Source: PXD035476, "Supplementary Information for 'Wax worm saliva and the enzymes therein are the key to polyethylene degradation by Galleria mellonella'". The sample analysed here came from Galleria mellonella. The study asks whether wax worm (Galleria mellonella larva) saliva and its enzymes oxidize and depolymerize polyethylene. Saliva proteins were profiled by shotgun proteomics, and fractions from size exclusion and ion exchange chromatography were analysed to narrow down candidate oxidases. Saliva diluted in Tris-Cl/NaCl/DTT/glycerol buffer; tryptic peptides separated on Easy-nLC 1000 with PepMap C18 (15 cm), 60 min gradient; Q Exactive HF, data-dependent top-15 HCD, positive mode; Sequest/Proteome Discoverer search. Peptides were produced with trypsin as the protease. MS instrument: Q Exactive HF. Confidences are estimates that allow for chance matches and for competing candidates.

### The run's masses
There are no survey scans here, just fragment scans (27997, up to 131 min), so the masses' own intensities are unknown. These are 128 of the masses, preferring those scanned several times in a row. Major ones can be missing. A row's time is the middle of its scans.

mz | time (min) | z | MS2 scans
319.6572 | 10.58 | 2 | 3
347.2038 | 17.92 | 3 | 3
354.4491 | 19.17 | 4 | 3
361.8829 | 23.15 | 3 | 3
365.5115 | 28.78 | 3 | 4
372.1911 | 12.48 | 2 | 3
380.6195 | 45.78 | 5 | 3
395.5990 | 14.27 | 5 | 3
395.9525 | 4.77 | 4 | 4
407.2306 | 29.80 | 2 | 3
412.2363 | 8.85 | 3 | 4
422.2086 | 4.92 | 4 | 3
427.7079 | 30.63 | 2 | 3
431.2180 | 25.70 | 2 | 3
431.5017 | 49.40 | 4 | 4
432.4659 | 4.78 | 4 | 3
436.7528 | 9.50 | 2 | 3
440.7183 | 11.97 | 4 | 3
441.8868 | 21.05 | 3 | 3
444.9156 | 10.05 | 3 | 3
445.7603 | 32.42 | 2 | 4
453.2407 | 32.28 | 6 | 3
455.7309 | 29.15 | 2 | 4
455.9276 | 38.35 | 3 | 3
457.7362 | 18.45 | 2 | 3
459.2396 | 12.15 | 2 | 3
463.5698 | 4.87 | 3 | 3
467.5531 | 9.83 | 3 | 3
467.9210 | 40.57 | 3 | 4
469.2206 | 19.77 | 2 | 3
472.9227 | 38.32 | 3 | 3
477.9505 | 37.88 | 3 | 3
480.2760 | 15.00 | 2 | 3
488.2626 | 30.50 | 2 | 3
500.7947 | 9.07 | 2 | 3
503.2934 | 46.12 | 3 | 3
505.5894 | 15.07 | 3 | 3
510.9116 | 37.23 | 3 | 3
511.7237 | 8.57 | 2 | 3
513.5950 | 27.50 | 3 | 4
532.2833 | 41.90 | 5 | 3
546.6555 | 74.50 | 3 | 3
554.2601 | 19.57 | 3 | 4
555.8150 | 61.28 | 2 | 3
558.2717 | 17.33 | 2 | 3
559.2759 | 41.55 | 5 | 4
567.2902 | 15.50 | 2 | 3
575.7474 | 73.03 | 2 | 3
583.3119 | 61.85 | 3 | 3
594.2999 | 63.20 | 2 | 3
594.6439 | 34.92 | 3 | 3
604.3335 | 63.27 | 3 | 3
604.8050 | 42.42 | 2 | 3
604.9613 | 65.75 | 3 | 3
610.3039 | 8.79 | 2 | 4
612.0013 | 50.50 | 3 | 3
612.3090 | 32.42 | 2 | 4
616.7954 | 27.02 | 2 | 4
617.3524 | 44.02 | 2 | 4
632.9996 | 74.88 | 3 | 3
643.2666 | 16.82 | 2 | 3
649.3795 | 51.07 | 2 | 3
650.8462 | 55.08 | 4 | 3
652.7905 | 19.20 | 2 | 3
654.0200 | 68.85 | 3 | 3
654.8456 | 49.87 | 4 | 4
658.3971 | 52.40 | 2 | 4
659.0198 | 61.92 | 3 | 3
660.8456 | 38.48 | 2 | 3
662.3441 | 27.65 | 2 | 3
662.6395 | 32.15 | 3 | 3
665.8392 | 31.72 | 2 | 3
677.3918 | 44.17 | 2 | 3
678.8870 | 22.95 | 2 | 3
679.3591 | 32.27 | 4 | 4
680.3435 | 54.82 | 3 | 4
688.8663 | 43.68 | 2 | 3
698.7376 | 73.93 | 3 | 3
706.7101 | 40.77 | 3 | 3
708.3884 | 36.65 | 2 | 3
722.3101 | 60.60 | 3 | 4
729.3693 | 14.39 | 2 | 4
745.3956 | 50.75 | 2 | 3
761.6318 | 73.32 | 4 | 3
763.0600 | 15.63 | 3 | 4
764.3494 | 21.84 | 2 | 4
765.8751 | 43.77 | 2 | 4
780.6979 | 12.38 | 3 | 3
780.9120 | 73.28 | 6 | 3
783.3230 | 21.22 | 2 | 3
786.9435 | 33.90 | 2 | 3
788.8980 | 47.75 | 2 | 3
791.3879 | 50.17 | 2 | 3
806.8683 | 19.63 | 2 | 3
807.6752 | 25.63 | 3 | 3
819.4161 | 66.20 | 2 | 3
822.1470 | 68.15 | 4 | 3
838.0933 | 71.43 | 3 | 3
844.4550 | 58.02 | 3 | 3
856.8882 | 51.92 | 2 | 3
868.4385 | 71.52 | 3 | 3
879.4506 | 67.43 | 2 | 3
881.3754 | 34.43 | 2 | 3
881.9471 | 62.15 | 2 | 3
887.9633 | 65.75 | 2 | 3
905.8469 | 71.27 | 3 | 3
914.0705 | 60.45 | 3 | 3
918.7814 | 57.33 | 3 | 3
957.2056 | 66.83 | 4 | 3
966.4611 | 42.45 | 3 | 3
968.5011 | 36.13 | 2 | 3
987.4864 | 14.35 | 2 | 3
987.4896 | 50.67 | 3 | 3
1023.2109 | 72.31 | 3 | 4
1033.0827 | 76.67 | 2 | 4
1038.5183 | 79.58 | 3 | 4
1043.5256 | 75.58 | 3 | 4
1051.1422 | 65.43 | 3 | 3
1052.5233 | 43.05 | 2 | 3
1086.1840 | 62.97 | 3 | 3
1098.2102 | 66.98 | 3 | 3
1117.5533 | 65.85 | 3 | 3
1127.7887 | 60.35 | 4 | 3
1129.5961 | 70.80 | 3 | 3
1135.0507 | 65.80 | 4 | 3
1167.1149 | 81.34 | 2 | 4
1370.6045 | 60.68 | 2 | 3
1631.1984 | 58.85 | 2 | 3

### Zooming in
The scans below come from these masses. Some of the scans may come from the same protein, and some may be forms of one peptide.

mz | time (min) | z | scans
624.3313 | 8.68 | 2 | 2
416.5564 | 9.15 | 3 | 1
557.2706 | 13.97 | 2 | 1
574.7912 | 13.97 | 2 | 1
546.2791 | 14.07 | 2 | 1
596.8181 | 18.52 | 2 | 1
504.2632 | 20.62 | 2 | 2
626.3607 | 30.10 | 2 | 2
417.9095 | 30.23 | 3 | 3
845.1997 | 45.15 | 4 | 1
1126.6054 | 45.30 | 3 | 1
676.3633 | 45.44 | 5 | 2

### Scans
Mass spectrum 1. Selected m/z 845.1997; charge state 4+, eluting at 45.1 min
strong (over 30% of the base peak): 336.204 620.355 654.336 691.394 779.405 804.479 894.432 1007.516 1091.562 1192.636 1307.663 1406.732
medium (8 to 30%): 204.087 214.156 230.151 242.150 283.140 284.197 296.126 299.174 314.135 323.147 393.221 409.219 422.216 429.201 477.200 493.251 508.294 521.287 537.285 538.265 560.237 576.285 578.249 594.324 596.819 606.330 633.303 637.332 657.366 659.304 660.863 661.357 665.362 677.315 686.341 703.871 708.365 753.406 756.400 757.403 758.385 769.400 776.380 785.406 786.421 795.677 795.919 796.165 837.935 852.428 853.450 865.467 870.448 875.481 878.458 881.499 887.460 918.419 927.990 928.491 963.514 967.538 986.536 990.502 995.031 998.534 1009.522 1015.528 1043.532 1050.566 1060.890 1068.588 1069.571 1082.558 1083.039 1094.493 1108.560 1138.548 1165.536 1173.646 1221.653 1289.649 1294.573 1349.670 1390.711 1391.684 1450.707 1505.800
Peak annotations: [(1307.663, "y12"), (894.432, "y8"), (1007.516, "y9"), (779.405, "y7"), (1091.562, "y20++"), (804.479, "b8"), (1406.732, "y13"), (1192.636, "y11"), (336.204, "b3"), (691.394, "b7"), (620.355, "b6"), (654.336, "y12++"), (1505.800, "y14"), (596.819, "y11++"), (967.538, "b9"), (230.151, "int(TK)"), (521.287, "b5"), (708.365, "y6"), (284.197, "int(VAL)"), (853.450, "y16++"), (508.294, "y4"), (314.135, "int(PSE)"), (1083.039, "y20-NH3++"), (753.406, "y14++"), (1068.588, "b10"), (878.458, "b16-H2O++"), (1082.558, "y20-H2O++"), (1050.566, "b10-H2O"), (477.200, "int(PSEY)"), (323.147, "int(HGQ)"), (928.491, "b17-NH3++"), (703.871, "y13++"), (637.332, "y5"), (409.219, "y3"), (677.315, "int(PSEYTV)"), (422.216, "int(VHGQ)"), (296.126, "int(PSE-H2O)"), (990.502, "y9-NH3"), (887.460, "b16++"), (1289.649, "y12-H2O"), (986.536, "b18++"), (578.249, "int(PSEYT)"), (299.174, "int(QVA)"), (393.221, "b4"), (927.990, "b17-H2O++")]
Proposed sequence: VVHGQVALYTKPSEYTVVVN[Deamidated]GKLDAAEVYAR [99%]
Protein: Apolipophorin isoform X1 (LOC113521068, A0A6J1X726)

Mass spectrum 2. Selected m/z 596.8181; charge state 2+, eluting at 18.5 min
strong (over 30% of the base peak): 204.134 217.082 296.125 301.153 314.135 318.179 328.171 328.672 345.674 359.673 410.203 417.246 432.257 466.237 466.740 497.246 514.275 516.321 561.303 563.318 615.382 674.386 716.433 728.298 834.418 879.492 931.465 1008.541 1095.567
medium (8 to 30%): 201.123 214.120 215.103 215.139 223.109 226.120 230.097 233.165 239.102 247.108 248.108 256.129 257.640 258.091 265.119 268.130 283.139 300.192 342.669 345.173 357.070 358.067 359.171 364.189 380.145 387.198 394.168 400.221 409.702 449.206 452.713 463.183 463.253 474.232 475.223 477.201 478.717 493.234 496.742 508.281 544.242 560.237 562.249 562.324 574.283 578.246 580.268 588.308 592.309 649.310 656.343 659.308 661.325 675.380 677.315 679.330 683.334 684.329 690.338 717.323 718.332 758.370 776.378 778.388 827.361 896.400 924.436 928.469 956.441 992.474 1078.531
Peak annotations: [(417.246, "y4"), (318.179, "y3"), (296.125, "b3-H2O"), (516.321, "y5"), (1095.567, "y10"), (716.433, "y7"), (314.135, "b3"), (879.492, "y8"), (204.134, "y2"), (301.153, "y3-NH3"), (1008.541, "y9"), (615.382, "y6"), (560.237, "b5-H2O"), (659.308, "b6-H2O"), (449.206, "a4"), (400.221, "y4-NH3"), (677.315, "b6"), (477.201, "b4"), (300.192, "int(TVV)"), (380.145, "int(SEY)"), (493.234, "int(EYTV)"), (1078.531, "y10-NH3"), (758.370, "b7-H2O"), (463.253, "int(YTVV)"), (588.308, "prec-NH3++"), (578.246, "b5"), (776.378, "b7"), (364.189, "int(YTV)")]
Proposed sequence: PSEYTVVVNGK [99%]
Protein: Apolipophorin isoform X1 (LOC113521068, A0A6J1X726)

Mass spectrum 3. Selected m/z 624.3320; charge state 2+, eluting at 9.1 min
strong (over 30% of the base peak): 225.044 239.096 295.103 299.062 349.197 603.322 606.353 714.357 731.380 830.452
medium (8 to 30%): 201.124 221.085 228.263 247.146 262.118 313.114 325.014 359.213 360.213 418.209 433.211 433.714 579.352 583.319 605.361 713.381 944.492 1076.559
Peak annotations: [(731.380, "y6"), (603.322, "y5"), (830.452, "y7"), (714.357, "y6-NH3"), (418.209, "b4"), (944.492, "y8")]
Proposed sequence: VGFNVQGNEKR [90%]
Protein: Apolipophorin isoform X1 (LOC113521068, A0A6J1X726)

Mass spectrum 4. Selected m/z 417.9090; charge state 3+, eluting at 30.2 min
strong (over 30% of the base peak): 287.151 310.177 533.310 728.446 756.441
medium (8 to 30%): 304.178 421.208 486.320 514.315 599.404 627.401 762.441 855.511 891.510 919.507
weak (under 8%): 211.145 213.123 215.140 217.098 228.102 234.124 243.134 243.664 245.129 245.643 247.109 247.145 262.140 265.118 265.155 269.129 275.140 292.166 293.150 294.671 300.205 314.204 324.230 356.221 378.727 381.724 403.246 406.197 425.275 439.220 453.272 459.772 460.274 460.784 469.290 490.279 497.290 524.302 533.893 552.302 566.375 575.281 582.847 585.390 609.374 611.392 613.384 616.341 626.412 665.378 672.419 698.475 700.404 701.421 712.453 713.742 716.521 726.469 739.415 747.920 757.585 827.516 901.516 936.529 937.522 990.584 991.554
Peak annotations: [(310.177, "y2"), (533.310, "y8++"), (514.315, "int(FRPI)"), (421.208, "y3-H2O"), (762.441, "y6"), (292.166, "y2-H2O"), (552.302, "y4"), (453.272, "int(PIIE)"), (439.220, "y3"), (582.847, "y9++"), (490.279, "b4"), (324.230, "int(PII)"), (460.274, "y7++ 13C"), (403.246, "int(VFR)"), (293.150, "y2-NH3"), (459.772, "y7++"), (524.302, "y8-H2O++"), (381.724, "y6++"), (245.643, "b4++"), (901.516, "y7-NH3"), (356.221, "int(IIE)"), (406.197, "int(IEY)")]
Proposed sequence: SVFRPIIEYK [99%]
Protein: Apolipophorin isoform X1 (LOC113521068, A0A6J1X726)

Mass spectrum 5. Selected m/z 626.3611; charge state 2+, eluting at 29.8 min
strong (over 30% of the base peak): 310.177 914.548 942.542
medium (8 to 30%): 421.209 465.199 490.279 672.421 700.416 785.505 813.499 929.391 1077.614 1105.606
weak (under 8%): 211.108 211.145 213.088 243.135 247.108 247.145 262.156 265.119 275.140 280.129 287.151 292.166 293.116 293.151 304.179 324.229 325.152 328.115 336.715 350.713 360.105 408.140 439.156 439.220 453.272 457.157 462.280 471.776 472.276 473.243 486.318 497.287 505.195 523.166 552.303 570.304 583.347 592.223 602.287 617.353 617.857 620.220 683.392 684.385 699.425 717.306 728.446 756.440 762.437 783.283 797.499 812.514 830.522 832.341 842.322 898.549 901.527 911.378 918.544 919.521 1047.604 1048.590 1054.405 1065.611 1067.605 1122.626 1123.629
The same neutral mass as scan 4, at another charge and at about the same time. Shared peaks include that scan's b4, y2, y3, y4 and y6.
Peak annotations: [(942.542, "b8"), (310.177, "y2"), (914.548, "a8"), (813.499, "b7"), (700.416, "b6"), (785.505, "a7"), (490.279, "b4"), (1077.614, "a9"), (1105.606, "b9"), (421.209, "y3-H2O"), (672.421, "a6"), (292.166, "y2-H2O"), (1065.611, "y8"), (762.437, "y6"), (439.220, "y3"), (552.303, "y4"), (1048.590, "y8-NH3"), (265.119, "int(EY-CO)"), (243.135, "int(IE)"), (293.151, "y2-NH3"), (453.272, "int(PIIE)"), (472.276, "b8++ 13C"), (211.145, "int(PI)"), (617.857, "prec-H2O++ 13C"), (471.776, "b8++"), (350.713, "b6++"), (324.229, "int(PII)"), (247.145, "int(VF)"), (683.392, "b6-NH3"), (617.353, "prec-H2O++"), (304.179, "int(FR)"), (1047.604, "y8-H2O"), (918.544, "y7"), (570.304, "b5-NH3"), (293.116, "int(EY)"), (462.280, "a4")]
Proposed sequence: SVFRPIIEYK [99%]
Protein: Apolipophorin isoform X1 (LOC113521068, A0A6J1X726)

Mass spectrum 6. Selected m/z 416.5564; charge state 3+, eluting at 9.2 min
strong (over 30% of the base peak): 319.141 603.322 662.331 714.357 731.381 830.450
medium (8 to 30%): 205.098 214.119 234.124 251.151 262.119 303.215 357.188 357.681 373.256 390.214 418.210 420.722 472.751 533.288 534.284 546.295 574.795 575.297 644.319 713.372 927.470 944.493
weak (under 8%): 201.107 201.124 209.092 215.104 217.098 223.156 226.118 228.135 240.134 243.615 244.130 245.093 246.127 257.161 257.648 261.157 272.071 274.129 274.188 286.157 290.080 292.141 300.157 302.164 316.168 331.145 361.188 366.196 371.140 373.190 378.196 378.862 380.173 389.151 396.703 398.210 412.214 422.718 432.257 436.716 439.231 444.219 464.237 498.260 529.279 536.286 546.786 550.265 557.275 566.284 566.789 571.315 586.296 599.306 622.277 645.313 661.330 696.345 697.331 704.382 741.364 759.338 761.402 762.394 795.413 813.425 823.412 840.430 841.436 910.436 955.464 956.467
Same neutral mass as scan 3, in a different charge state and at about the same time. Shared peaks include that scan's b4, y5, y6, y7 and y8.
Peak annotations: [(731.381, "y6"), (603.322, "y5"), (830.450, "y7"), (714.357, "y6-NH3"), (319.141, "int(GFN)"), (944.493, "y8"), (303.215, "y2"), (262.119, "int(FN)"), (357.681, "y6-NH3++"), (472.751, "y8++"), (205.098, "int(GF)"), (575.297, "y10++ 13C"), (574.795, "y10++"), (418.210, "b4"), (546.295, "y4"), (713.372, "y6-H2O"), (234.124, "int(FN-CO)"), (214.119, "int(NV)"), (390.214, "a4"), (357.188, "y6-H2O++"), (927.470, "y8-NH3"), (586.296, "y5-NH3"), (464.237, "y8-NH3++"), (366.196, "y6++"), (432.257, "y3"), (566.789, "y10-NH3++ 13C"), (566.284, "y10-NH3++"), (228.135, "int(VQ)"), (361.188, "int(FNV)"), (286.157, "b3-H2O"), (302.164, "y5++"), (813.425, "y7-NH3"), (529.279, "y4-NH3")]
Proposed sequence: VGFNVQGNEKR [99%]
Protein: Apolipophorin isoform X1 (LOC113521068, A0A6J1X726)

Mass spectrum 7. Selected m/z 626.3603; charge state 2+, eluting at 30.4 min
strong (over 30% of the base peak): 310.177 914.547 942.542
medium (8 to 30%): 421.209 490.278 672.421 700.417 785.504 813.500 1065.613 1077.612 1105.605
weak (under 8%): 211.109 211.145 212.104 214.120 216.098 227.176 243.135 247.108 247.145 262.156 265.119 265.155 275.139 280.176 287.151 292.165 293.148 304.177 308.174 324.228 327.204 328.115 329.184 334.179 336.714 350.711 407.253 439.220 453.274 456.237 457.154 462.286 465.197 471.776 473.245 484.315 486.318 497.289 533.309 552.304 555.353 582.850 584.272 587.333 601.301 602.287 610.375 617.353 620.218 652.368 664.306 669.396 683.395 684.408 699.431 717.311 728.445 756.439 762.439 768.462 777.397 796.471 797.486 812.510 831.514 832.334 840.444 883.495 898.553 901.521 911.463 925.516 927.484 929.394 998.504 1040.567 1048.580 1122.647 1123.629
Same neutral mass as scan 4, at another charge and at about the same time. The peaks in common include scan 4's b4, y2, y3, y4, y6 and y8++.
Peak annotations: [(942.542, "b8"), (310.177, "y2"), (914.547, "a8"), (813.500, "b7"), (785.504, "a7"), (700.417, "b6"), (1077.612, "a9"), (490.278, "b4"), (1105.605, "b9"), (672.421, "a6"), (421.209, "y3-H2O"), (1065.613, "y8"), (292.165, "y2-H2O"), (439.220, "y3"), (762.439, "y6"), (552.304, "y4"), (1048.580, "y8-NH3"), (471.776, "b8++"), (211.145, "int(PI)"), (453.274, "int(PIIE)"), (293.148, "y2-NH3"), (243.135, "int(IE)"), (247.145, "int(VF)"), (462.286, "a4"), (617.353, "prec-H2O++"), (901.521, "y7-NH3"), (407.253, "b7++"), (304.177, "int(FR)"), (925.516, "b8-NH3"), (587.333, "b5"), (350.711, "b6++"), (227.176, "int(II)"), (324.228, "int(PII)"), (533.309, "y8++"), (334.179, "b3"), (796.471, "b7-NH3"), (683.395, "b6-NH3")]
Proposed sequence: SVFRPIIEYK [99%]
Protein: Apolipophorin isoform X1 (LOC113521068, A0A6J1X726)

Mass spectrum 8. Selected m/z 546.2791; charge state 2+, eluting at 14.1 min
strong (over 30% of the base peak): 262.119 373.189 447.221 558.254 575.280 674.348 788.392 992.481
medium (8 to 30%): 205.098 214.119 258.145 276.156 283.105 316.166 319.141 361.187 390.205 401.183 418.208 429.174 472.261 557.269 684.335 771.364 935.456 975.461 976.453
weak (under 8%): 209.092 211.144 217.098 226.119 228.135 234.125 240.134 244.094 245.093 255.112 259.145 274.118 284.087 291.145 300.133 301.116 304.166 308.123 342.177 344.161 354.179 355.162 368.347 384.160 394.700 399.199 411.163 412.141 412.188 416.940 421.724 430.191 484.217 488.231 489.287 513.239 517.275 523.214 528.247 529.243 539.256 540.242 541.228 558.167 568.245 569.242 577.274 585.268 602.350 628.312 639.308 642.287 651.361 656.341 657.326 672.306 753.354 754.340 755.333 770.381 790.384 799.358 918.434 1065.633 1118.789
Relative to scan 6, the neutral mass is about 156.10 Da lighter. Recurring here: that scan's b4. Moved by the same mass: that scan's y3 to 276.156 (y2 here), y5 to 447.221 (y4 here), y6 to 575.280 (y5 here), y7 to 674.348 (y6 here), y8 to 788.392 (y7 here).
Peak annotations: [(447.221, "y4"), (788.392, "y7"), (992.481, "y9"), (558.254, "y5-NH3"), (674.348, "y6"), (575.280, "y5"), (262.119, "int(FN)"), (319.141, "int(GFN)"), (557.269, "y5-H2O"), (935.456, "y8"), (771.364, "y7-NH3"), (418.208, "b4"), (975.461, "y9-NH3"), (258.145, "y2-H2O"), (401.183, "b4-NH3"), (276.156, "y2"), (205.098, "int(GF)"), (429.174, "int(QGNE)"), (283.105, "int(GNE-H2O)"), (361.187, "int(FNV)"), (214.119, "int(NV)"), (342.177, "int(NVQ)"), (304.166, "b3"), (657.326, "y6-NH3"), (918.434, "y8-NH3"), (228.135, "int(VQ)"), (430.191, "y4-NH3"), (234.125, "int(FN-CO)"), (656.341, "y6-H2O"), (517.275, "b5"), (628.312, "b6-NH3"), (399.199, "int(NVQG)"), (244.094, "int(NE)"), (770.381, "y7-H2O"), (488.231, "y9-NH3++"), (300.133, "int(QGN)"), (301.116, "int(GNE)"), (394.700, "y7++")]
Proposed sequence: VGFNVQGNEK [99%]
Protein: Apolipophorin isoform X1 (LOC113521068, A0A6J1X726)

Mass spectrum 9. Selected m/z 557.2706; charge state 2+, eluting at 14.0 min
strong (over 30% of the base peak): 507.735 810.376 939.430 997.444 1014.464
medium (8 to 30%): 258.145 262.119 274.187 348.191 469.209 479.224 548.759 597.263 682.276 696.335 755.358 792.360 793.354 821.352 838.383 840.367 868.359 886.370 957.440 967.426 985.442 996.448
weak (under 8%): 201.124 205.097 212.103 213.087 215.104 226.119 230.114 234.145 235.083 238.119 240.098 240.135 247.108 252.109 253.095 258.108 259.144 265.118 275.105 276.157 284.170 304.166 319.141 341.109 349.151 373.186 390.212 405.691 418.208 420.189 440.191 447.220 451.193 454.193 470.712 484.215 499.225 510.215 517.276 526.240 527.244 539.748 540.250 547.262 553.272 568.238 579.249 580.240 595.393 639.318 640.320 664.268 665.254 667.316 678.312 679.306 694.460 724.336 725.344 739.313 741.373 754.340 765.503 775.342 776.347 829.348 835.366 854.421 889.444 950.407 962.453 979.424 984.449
Peak annotations: none
Proposed sequence: unidentified

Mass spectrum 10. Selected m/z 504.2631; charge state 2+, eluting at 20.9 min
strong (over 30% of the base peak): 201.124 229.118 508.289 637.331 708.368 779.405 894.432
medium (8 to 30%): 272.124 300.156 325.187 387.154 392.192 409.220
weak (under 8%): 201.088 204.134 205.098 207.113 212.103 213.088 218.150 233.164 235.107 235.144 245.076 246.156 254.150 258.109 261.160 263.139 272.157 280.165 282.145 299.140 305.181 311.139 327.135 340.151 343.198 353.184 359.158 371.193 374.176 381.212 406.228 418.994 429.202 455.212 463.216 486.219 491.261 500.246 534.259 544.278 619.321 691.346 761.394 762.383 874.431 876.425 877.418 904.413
Relative to scan 1, the neutral mass is about 2370.26 Da lighter. The peaks in common include that scan's y3, y4, y5, y6, y7 and y8.
Peak annotations: [(779.405, "y7"), (894.432, "y8"), (229.118, "b2"), (637.331, "y5"), (708.368, "y6"), (508.289, "y4"), (201.124, "a2"), (409.220, "y3"), (300.156, "b3"), (392.192, "y3-NH3"), (272.124, "int(AAE)"), (387.154, "int(DAAE)"), (246.156, "y2"), (691.346, "y6-NH3"), (371.193, "b4"), (619.321, "y5-H2O"), (201.088, "int(AE)"), (258.109, "int(DAA)"), (491.261, "y4-NH3"), (235.107, "int(YA)"), (876.425, "y8-H2O"), (282.145, "b3-H2O"), (343.198, "a4"), (207.113, "int(YA-CO)"), (272.157, "a3"), (762.383, "y7-NH3"), (761.394, "y7-H2O"), (463.216, "int(AEVY)"), (263.139, "int(VY)"), (353.184, "b4-H2O"), (235.144, "int(VY-CO)")]
Proposed sequence: LDAAEVYAR [99%]
Protein: Apolipophorin isoform X1 (LOC113521068, A0A6J1X726)

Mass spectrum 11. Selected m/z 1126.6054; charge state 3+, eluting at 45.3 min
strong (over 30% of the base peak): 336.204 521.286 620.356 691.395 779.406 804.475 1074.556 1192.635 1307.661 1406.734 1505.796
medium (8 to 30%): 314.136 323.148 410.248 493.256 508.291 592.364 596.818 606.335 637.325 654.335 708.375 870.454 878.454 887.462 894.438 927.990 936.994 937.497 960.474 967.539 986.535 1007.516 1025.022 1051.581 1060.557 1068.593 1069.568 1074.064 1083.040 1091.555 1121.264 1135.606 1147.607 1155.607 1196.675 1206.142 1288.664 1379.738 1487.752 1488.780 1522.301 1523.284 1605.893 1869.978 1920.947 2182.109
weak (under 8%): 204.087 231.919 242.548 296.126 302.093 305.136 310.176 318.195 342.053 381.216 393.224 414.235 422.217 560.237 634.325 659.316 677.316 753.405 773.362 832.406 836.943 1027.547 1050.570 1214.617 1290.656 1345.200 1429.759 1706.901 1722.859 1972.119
The same neutral mass as scan 1, in a different charge state and at about the same time. The peaks in common include scan 1's y11, y11++, y12, y12++, y13, y14, y14++ and y20++.
Peak annotations: [(1307.661, "y12"), (1192.635, "y11"), (1406.734, "y13"), (521.286, "b5"), (804.475, "b8"), (336.204, "b3"), (779.406, "y7"), (691.395, "b7"), (620.356, "b6"), (1505.796, "y14"), (1007.516, "y9"), (967.539, "b9"), (894.438, "y8"), (927.990, "b17-H2O++"), (986.535, "b18++"), (1060.557, "y29+++"), (937.497, "b17++ 13C"), (878.454, "b16-H2O++"), (654.335, "y12++"), (1196.675, "b11"), (1068.593, "b10"), (1091.555, "y20++"), (2182.109, "y20"), (1379.738, "y25++"), (1135.606, "y10"), (936.994, "b17++"), (887.462, "b16++"), (1488.780, "y14-NH3"), (508.291, "y4"), (708.375, "y6"), (1083.040, "y20-NH3++"), (596.818, "y11++"), (637.325, "y5"), (1155.607, "y21++"), (323.148, "int(HGQ)"), (1206.142, "y22++"), (314.136, "int(PSE)"), (1050.570, "b10-H2O"), (753.405, "y14++"), (677.316, "int(PSEYTV)"), (422.217, "int(VHGQ)"), (836.943, "b15++"), (414.235, "int(TKPS)"), (1290.656, "y12-NH3"), (1027.547, "b19-NH3++"), (318.195, "b3-H2O"), (393.224, "b4"), (296.126, "int(PSE-H2O)")]
Proposed sequence: VVHGQVALYTKPSEYTVVVN[Deamidated]GKLDAAEVYAR [99%]
Protein: Apolipophorin isoform X1 (LOC113521068, A0A6J1X726)

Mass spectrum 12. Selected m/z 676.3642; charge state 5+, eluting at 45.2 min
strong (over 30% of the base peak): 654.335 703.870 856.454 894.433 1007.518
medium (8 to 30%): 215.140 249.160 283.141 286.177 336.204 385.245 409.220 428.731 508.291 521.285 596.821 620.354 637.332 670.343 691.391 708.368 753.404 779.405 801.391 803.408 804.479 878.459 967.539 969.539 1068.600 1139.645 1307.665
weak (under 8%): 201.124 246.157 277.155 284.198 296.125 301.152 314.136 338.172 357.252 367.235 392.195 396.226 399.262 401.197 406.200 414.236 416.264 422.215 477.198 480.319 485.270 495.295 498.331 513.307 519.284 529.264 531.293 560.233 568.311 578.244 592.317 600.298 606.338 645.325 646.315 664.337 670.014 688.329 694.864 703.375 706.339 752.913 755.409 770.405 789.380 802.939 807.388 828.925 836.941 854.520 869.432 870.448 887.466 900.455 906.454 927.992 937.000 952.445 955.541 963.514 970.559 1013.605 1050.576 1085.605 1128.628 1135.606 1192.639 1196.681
Same neutral mass as scan 11, in a different charge state and at about the same time. The peaks in common include that scan's y8, y9, y10, y11, y11++, y12, y12++ and y14++.
Peak annotations: [(654.335, "y12++"), (894.433, "y8"), (703.870, "y13++"), (1007.518, "y9"), (779.405, "y7"), (804.479, "b8"), (691.391, "b7"), (753.404, "y14++"), (508.291, "y4"), (878.459, "b16-H2O++"), (620.354, "b6"), (409.220, "y3"), (637.332, "y5"), (596.821, "y11++"), (967.539, "b9"), (708.368, "y6"), (521.285, "b5"), (1307.665, "y12"), (336.204, "b3"), (249.160, "int(LY-CO)"), (314.136, "int(PSE)"), (755.409, "b14++"), (414.236, "int(TKPS)"), (887.466, "b16++"), (1050.576, "b10-H2O"), (477.198, "int(PSEY)"), (277.155, "int(LY)"), (568.311, "y10++"), (836.941, "b15++"), (296.125, "int(PSE-H2O)"), (645.325, "y12-H2O++"), (802.939, "y15++"), (301.152, "int(N[Deamidated]GK)"), (927.992, "b17-H2O++"), (201.124, "int(TV)"), (1192.639, "y11"), (937.000, "b17++"), (694.864, "y13-H2O++"), (1196.681, "b11"), (246.157, "y2"), (578.244, "int(PSEYT)"), (422.215, "int(VHGQ)"), (399.262, "int(TVVV)"), (392.195, "y3-NH3"), (284.198, "int(VAL)"), (1135.606, "y10")]
Proposed sequence: VVHGQVALYTKPSEYTVVVN[Deamidated]GKLDAAEVYAR [99%]
Protein: Apolipophorin isoform X1 (LOC113521068, A0A6J1X726)

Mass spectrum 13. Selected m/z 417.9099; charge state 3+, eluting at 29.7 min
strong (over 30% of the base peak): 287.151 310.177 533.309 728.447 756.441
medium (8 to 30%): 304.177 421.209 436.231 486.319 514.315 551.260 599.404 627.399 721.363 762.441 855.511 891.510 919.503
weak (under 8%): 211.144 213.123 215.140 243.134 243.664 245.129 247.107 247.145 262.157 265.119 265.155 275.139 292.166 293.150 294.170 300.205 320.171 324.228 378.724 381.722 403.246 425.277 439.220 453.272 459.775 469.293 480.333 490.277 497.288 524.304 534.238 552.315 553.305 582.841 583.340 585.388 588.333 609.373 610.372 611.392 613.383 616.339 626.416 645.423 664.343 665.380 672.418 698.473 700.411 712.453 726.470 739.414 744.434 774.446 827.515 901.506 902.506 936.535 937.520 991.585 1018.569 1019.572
The same neutral mass as scan 5, at another charge and at about the same time. The peaks in common include that scan's b4, b6, y2, y3 and y6.
Peak annotations: [(310.177, "y2"), (533.309, "y8++"), (514.315, "int(FRPI)"), (421.209, "y3-H2O"), (762.441, "y6"), (453.272, "int(PIIE)"), (292.166, "y2-H2O"), (439.220, "y3"), (490.277, "b4"), (459.775, "y7++"), (700.411, "b6"), (324.228, "int(PII)"), (672.418, "a6"), (583.340, "y9++ 13C"), (403.246, "int(VFR)"), (582.841, "y9++"), (293.150, "y2-NH3"), (524.304, "y8-H2O++"), (553.305, "b9++"), (616.339, "int(PIIEY)"), (294.170, "b5++"), (480.333, "int(RPII)"), (744.434, "y6-H2O"), (665.380, "y5"), (901.506, "y7-NH3"), (381.722, "y6++")]
Proposed sequence: SVFRPIIEYK [99%]
Protein: Apolipophorin isoform X1 (LOC113521068, A0A6J1X726)

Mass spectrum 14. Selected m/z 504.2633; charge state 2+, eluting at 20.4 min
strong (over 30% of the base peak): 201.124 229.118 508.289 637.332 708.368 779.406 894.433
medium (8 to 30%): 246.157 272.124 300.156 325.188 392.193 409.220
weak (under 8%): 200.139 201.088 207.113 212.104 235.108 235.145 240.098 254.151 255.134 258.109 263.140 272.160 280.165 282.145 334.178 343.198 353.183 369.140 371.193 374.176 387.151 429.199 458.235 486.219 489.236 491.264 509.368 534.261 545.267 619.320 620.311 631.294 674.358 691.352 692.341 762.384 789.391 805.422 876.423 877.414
Same precursor as scan 10. Recurring here: that scan's b4, y2, y3, y4, y5, y6, y7 and y8.
Peak annotations: [(779.406, "y7"), (894.433, "y8"), (637.332, "y5"), (229.118, "b2"), (708.368, "y6"), (508.289, "y4"), (201.124, "a2"), (300.156, "b3"), (409.220, "y3"), (392.193, "y3-NH3"), (246.157, "y2"), (272.124, "int(AAE)"), (201.088, "int(AE)"), (387.151, "int(DAAE)"), (619.320, "y5-H2O"), (371.193, "b4"), (258.109, "int(DAA)"), (876.423, "y8-H2O"), (343.198, "a4"), (491.264, "y4-NH3"), (877.414, "y8-NH3"), (235.108, "int(YA)"), (263.140, "int(VY)"), (235.145, "int(VY-CO)"), (207.113, "int(YA-CO)"), (272.160, "a3"), (762.384, "y7-NH3"), (282.145, "b3-H2O"), (353.183, "b4-H2O"), (334.178, "int(VYA)")]
Proposed sequence: LDAAEVYAR [99%]
Protein: Apolipophorin isoform X1 (LOC113521068, A0A6J1X726)

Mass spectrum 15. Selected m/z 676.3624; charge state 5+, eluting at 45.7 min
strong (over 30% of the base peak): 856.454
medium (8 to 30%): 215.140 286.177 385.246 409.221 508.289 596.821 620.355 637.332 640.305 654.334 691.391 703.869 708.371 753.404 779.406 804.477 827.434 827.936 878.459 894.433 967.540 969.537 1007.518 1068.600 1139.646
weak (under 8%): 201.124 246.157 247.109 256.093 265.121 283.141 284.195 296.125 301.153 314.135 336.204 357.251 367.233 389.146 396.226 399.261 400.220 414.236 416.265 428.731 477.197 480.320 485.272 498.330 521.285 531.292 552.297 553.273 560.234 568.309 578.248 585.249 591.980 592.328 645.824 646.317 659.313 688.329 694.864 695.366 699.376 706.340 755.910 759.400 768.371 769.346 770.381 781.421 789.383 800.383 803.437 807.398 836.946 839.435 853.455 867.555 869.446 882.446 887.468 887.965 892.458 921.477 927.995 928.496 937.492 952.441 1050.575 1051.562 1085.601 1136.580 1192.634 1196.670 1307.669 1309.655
Same neutral mass as scan 1, in a different charge state. The peaks in common include scan 1's y9, y11, y11++, y12, y12++, y13++, y14++ and y16++.
Peak annotations: [(654.334, "y12++"), (894.433, "y8"), (1007.518, "y9"), (703.869, "y13++"), (779.406, "y7"), (691.391, "b7"), (804.477, "b8"), (878.459, "b16-H2O++"), (620.355, "b6"), (827.936, "b15-H2O++"), (753.404, "y14++"), (596.821, "y11++"), (409.221, "y3"), (967.540, "b9"), (637.332, "y5"), (708.371, "y6"), (508.289, "y4"), (521.285, "b5"), (1307.669, "y12"), (336.204, "b3"), (887.965, "b16++ 13C"), (314.135, "int(PSE)"), (414.236, "int(TKPS)"), (1050.575, "b10-H2O"), (568.309, "y10++"), (301.153, "int(N[Deamidated]GK)"), (887.468, "b16++"), (201.124, "int(TV)"), (477.197, "int(PSEY)"), (928.496, "b17-H2O++ 13C"), (645.824, "y12-NH3++"), (836.946, "b15++"), (399.261, "int(TVVV)"), (296.125, "int(PSE-H2O)"), (284.195, "int(VAL)"), (927.995, "b17-H2O++"), (247.109, "int(YT-H2O)"), (853.455, "y16++"), (695.366, "y13-H2O++ 13C"), (265.121, "int(YT)"), (694.864, "y13-H2O++"), (1192.634, "y11"), (400.220, "int(VN[Deamidated]GK)"), (1051.562, "b10-NH3"), (591.980, "b16+++"), (246.157, "y2"), (578.248, "int(PSEYT)")]
Proposed sequence: VVHGQVALYTKPSEYTVVVN[Deamidated]GKLDAAEVYAR [99%]
Protein: Apolipophorin isoform X1 (LOC113521068, A0A6J1X726)

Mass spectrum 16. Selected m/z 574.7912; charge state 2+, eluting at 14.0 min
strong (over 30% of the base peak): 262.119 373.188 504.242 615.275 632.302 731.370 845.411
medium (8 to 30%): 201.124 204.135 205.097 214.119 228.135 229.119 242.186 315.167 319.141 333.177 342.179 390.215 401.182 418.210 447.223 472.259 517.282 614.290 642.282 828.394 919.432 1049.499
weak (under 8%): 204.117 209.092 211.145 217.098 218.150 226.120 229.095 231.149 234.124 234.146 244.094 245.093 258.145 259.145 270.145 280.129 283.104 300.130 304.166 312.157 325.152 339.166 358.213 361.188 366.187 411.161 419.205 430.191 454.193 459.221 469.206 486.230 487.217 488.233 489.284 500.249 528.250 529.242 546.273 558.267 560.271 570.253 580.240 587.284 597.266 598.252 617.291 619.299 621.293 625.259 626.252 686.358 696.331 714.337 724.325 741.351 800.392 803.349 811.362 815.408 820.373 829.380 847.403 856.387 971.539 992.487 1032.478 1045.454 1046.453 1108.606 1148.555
Compared with scan 8, this peptide measures about 57.02 Da heavier. The peaks in common include that scan's b3, b4 and b5. Moved by the same mass: that scan's y2 to 333.177, y4 to 504.242, y5 to 632.302, y6 to 731.370, y7 to 845.411.
Peak annotations: [(615.275, "y5-NH3"), (504.242, "y4"), (731.370, "y6"), (845.411, "y7"), (632.302, "y5"), (262.119, "int(FN)"), (204.135, "y1"), (1049.499, "y9"), (418.210, "b4"), (614.290, "y5-H2O"), (319.141, "int(GFN)"), (447.223, "y3"), (333.177, "y2"), (828.394, "y7-NH3"), (315.167, "y2-H2O"), (205.097, "int(GF)"), (390.215, "a4"), (401.182, "b4-NH3"), (342.179, "int(NVQ)"), (214.119, "int(NV)"), (517.282, "b5"), (228.135, "int(VQ)"), (304.166, "b3"), (992.487, "y8"), (1032.478, "y9-NH3"), (361.188, "int(FNV)"), (487.217, "y4-NH3"), (234.124, "int(FN-CO)"), (489.284, "a5"), (430.191, "y3-NH3"), (500.249, "b5-NH3"), (366.187, "y6++"), (244.094, "int(NE)"), (300.130, "int(QGN)"), (714.337, "y6-NH3"), (486.230, "y4-H2O"), (488.233, "y8-NH3++")]
Proposed sequence: VGFNVQGNEK[Carbamidomethyl] [60%] / VGFNVQGNE[Carbamidomethyl]K [15%]
Localization is not certain.
Protein: Apolipophorin isoform X1 (LOC113521068, A0A6J1X726), if the peptide is right

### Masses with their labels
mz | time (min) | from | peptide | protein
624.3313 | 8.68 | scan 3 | VGFNVQGNEKR | Apolipophorin isoform X1 (A0A6J1X726)
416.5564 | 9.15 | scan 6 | VGFNVQGNEKR | Apolipophorin isoform X1 (A0A6J1X726)
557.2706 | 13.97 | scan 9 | not assigned | -
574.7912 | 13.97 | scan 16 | VGFNVQGNEK[Carbamidomethyl] (uncertain) | Apolipophorin isoform X1 (A0A6J1X726), if the peptide is right
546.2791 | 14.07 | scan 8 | VGFNVQGNEK | Apolipophorin isoform X1 (A0A6J1X726)
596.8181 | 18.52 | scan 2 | PSEYTVVVNGK | Apolipophorin isoform X1 (A0A6J1X726)
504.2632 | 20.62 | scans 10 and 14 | LDAAEVYAR | Apolipophorin isoform X1 (A0A6J1X726)
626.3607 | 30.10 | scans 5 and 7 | SVFRPIIEYK | Apolipophorin isoform X1 (A0A6J1X726)
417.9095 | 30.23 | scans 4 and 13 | SVFRPIIEYK | Apolipophorin isoform X1 (A0A6J1X726)
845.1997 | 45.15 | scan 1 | VVHGQVALYTKPSEYTVVVN[Deamidated]GKLDAAEVYAR | Apolipophorin isoform X1 (A0A6J1X726)
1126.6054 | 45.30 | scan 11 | VVHGQVALYTKPSEYTVVVN[Deamidated]GKLDAAEVYAR | Apolipophorin isoform X1 (A0A6J1X726)
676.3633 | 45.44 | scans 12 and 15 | VVHGQVALYTKPSEYTVVVN[Deamidated]GKLDAAEVYAR | Apolipophorin isoform X1 (A0A6J1X726)

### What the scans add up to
- Scans 1, 2, 3, 4, 5, 6, 7, 8, 10, 11, 12, 13, 14 and 15: 6 peptides of Apolipophorin isoform X1 (LOC113521068, A0A6J1X726). These scans cover residues 1054-1105 of its 3305 residues. Scan 16 may belong here too.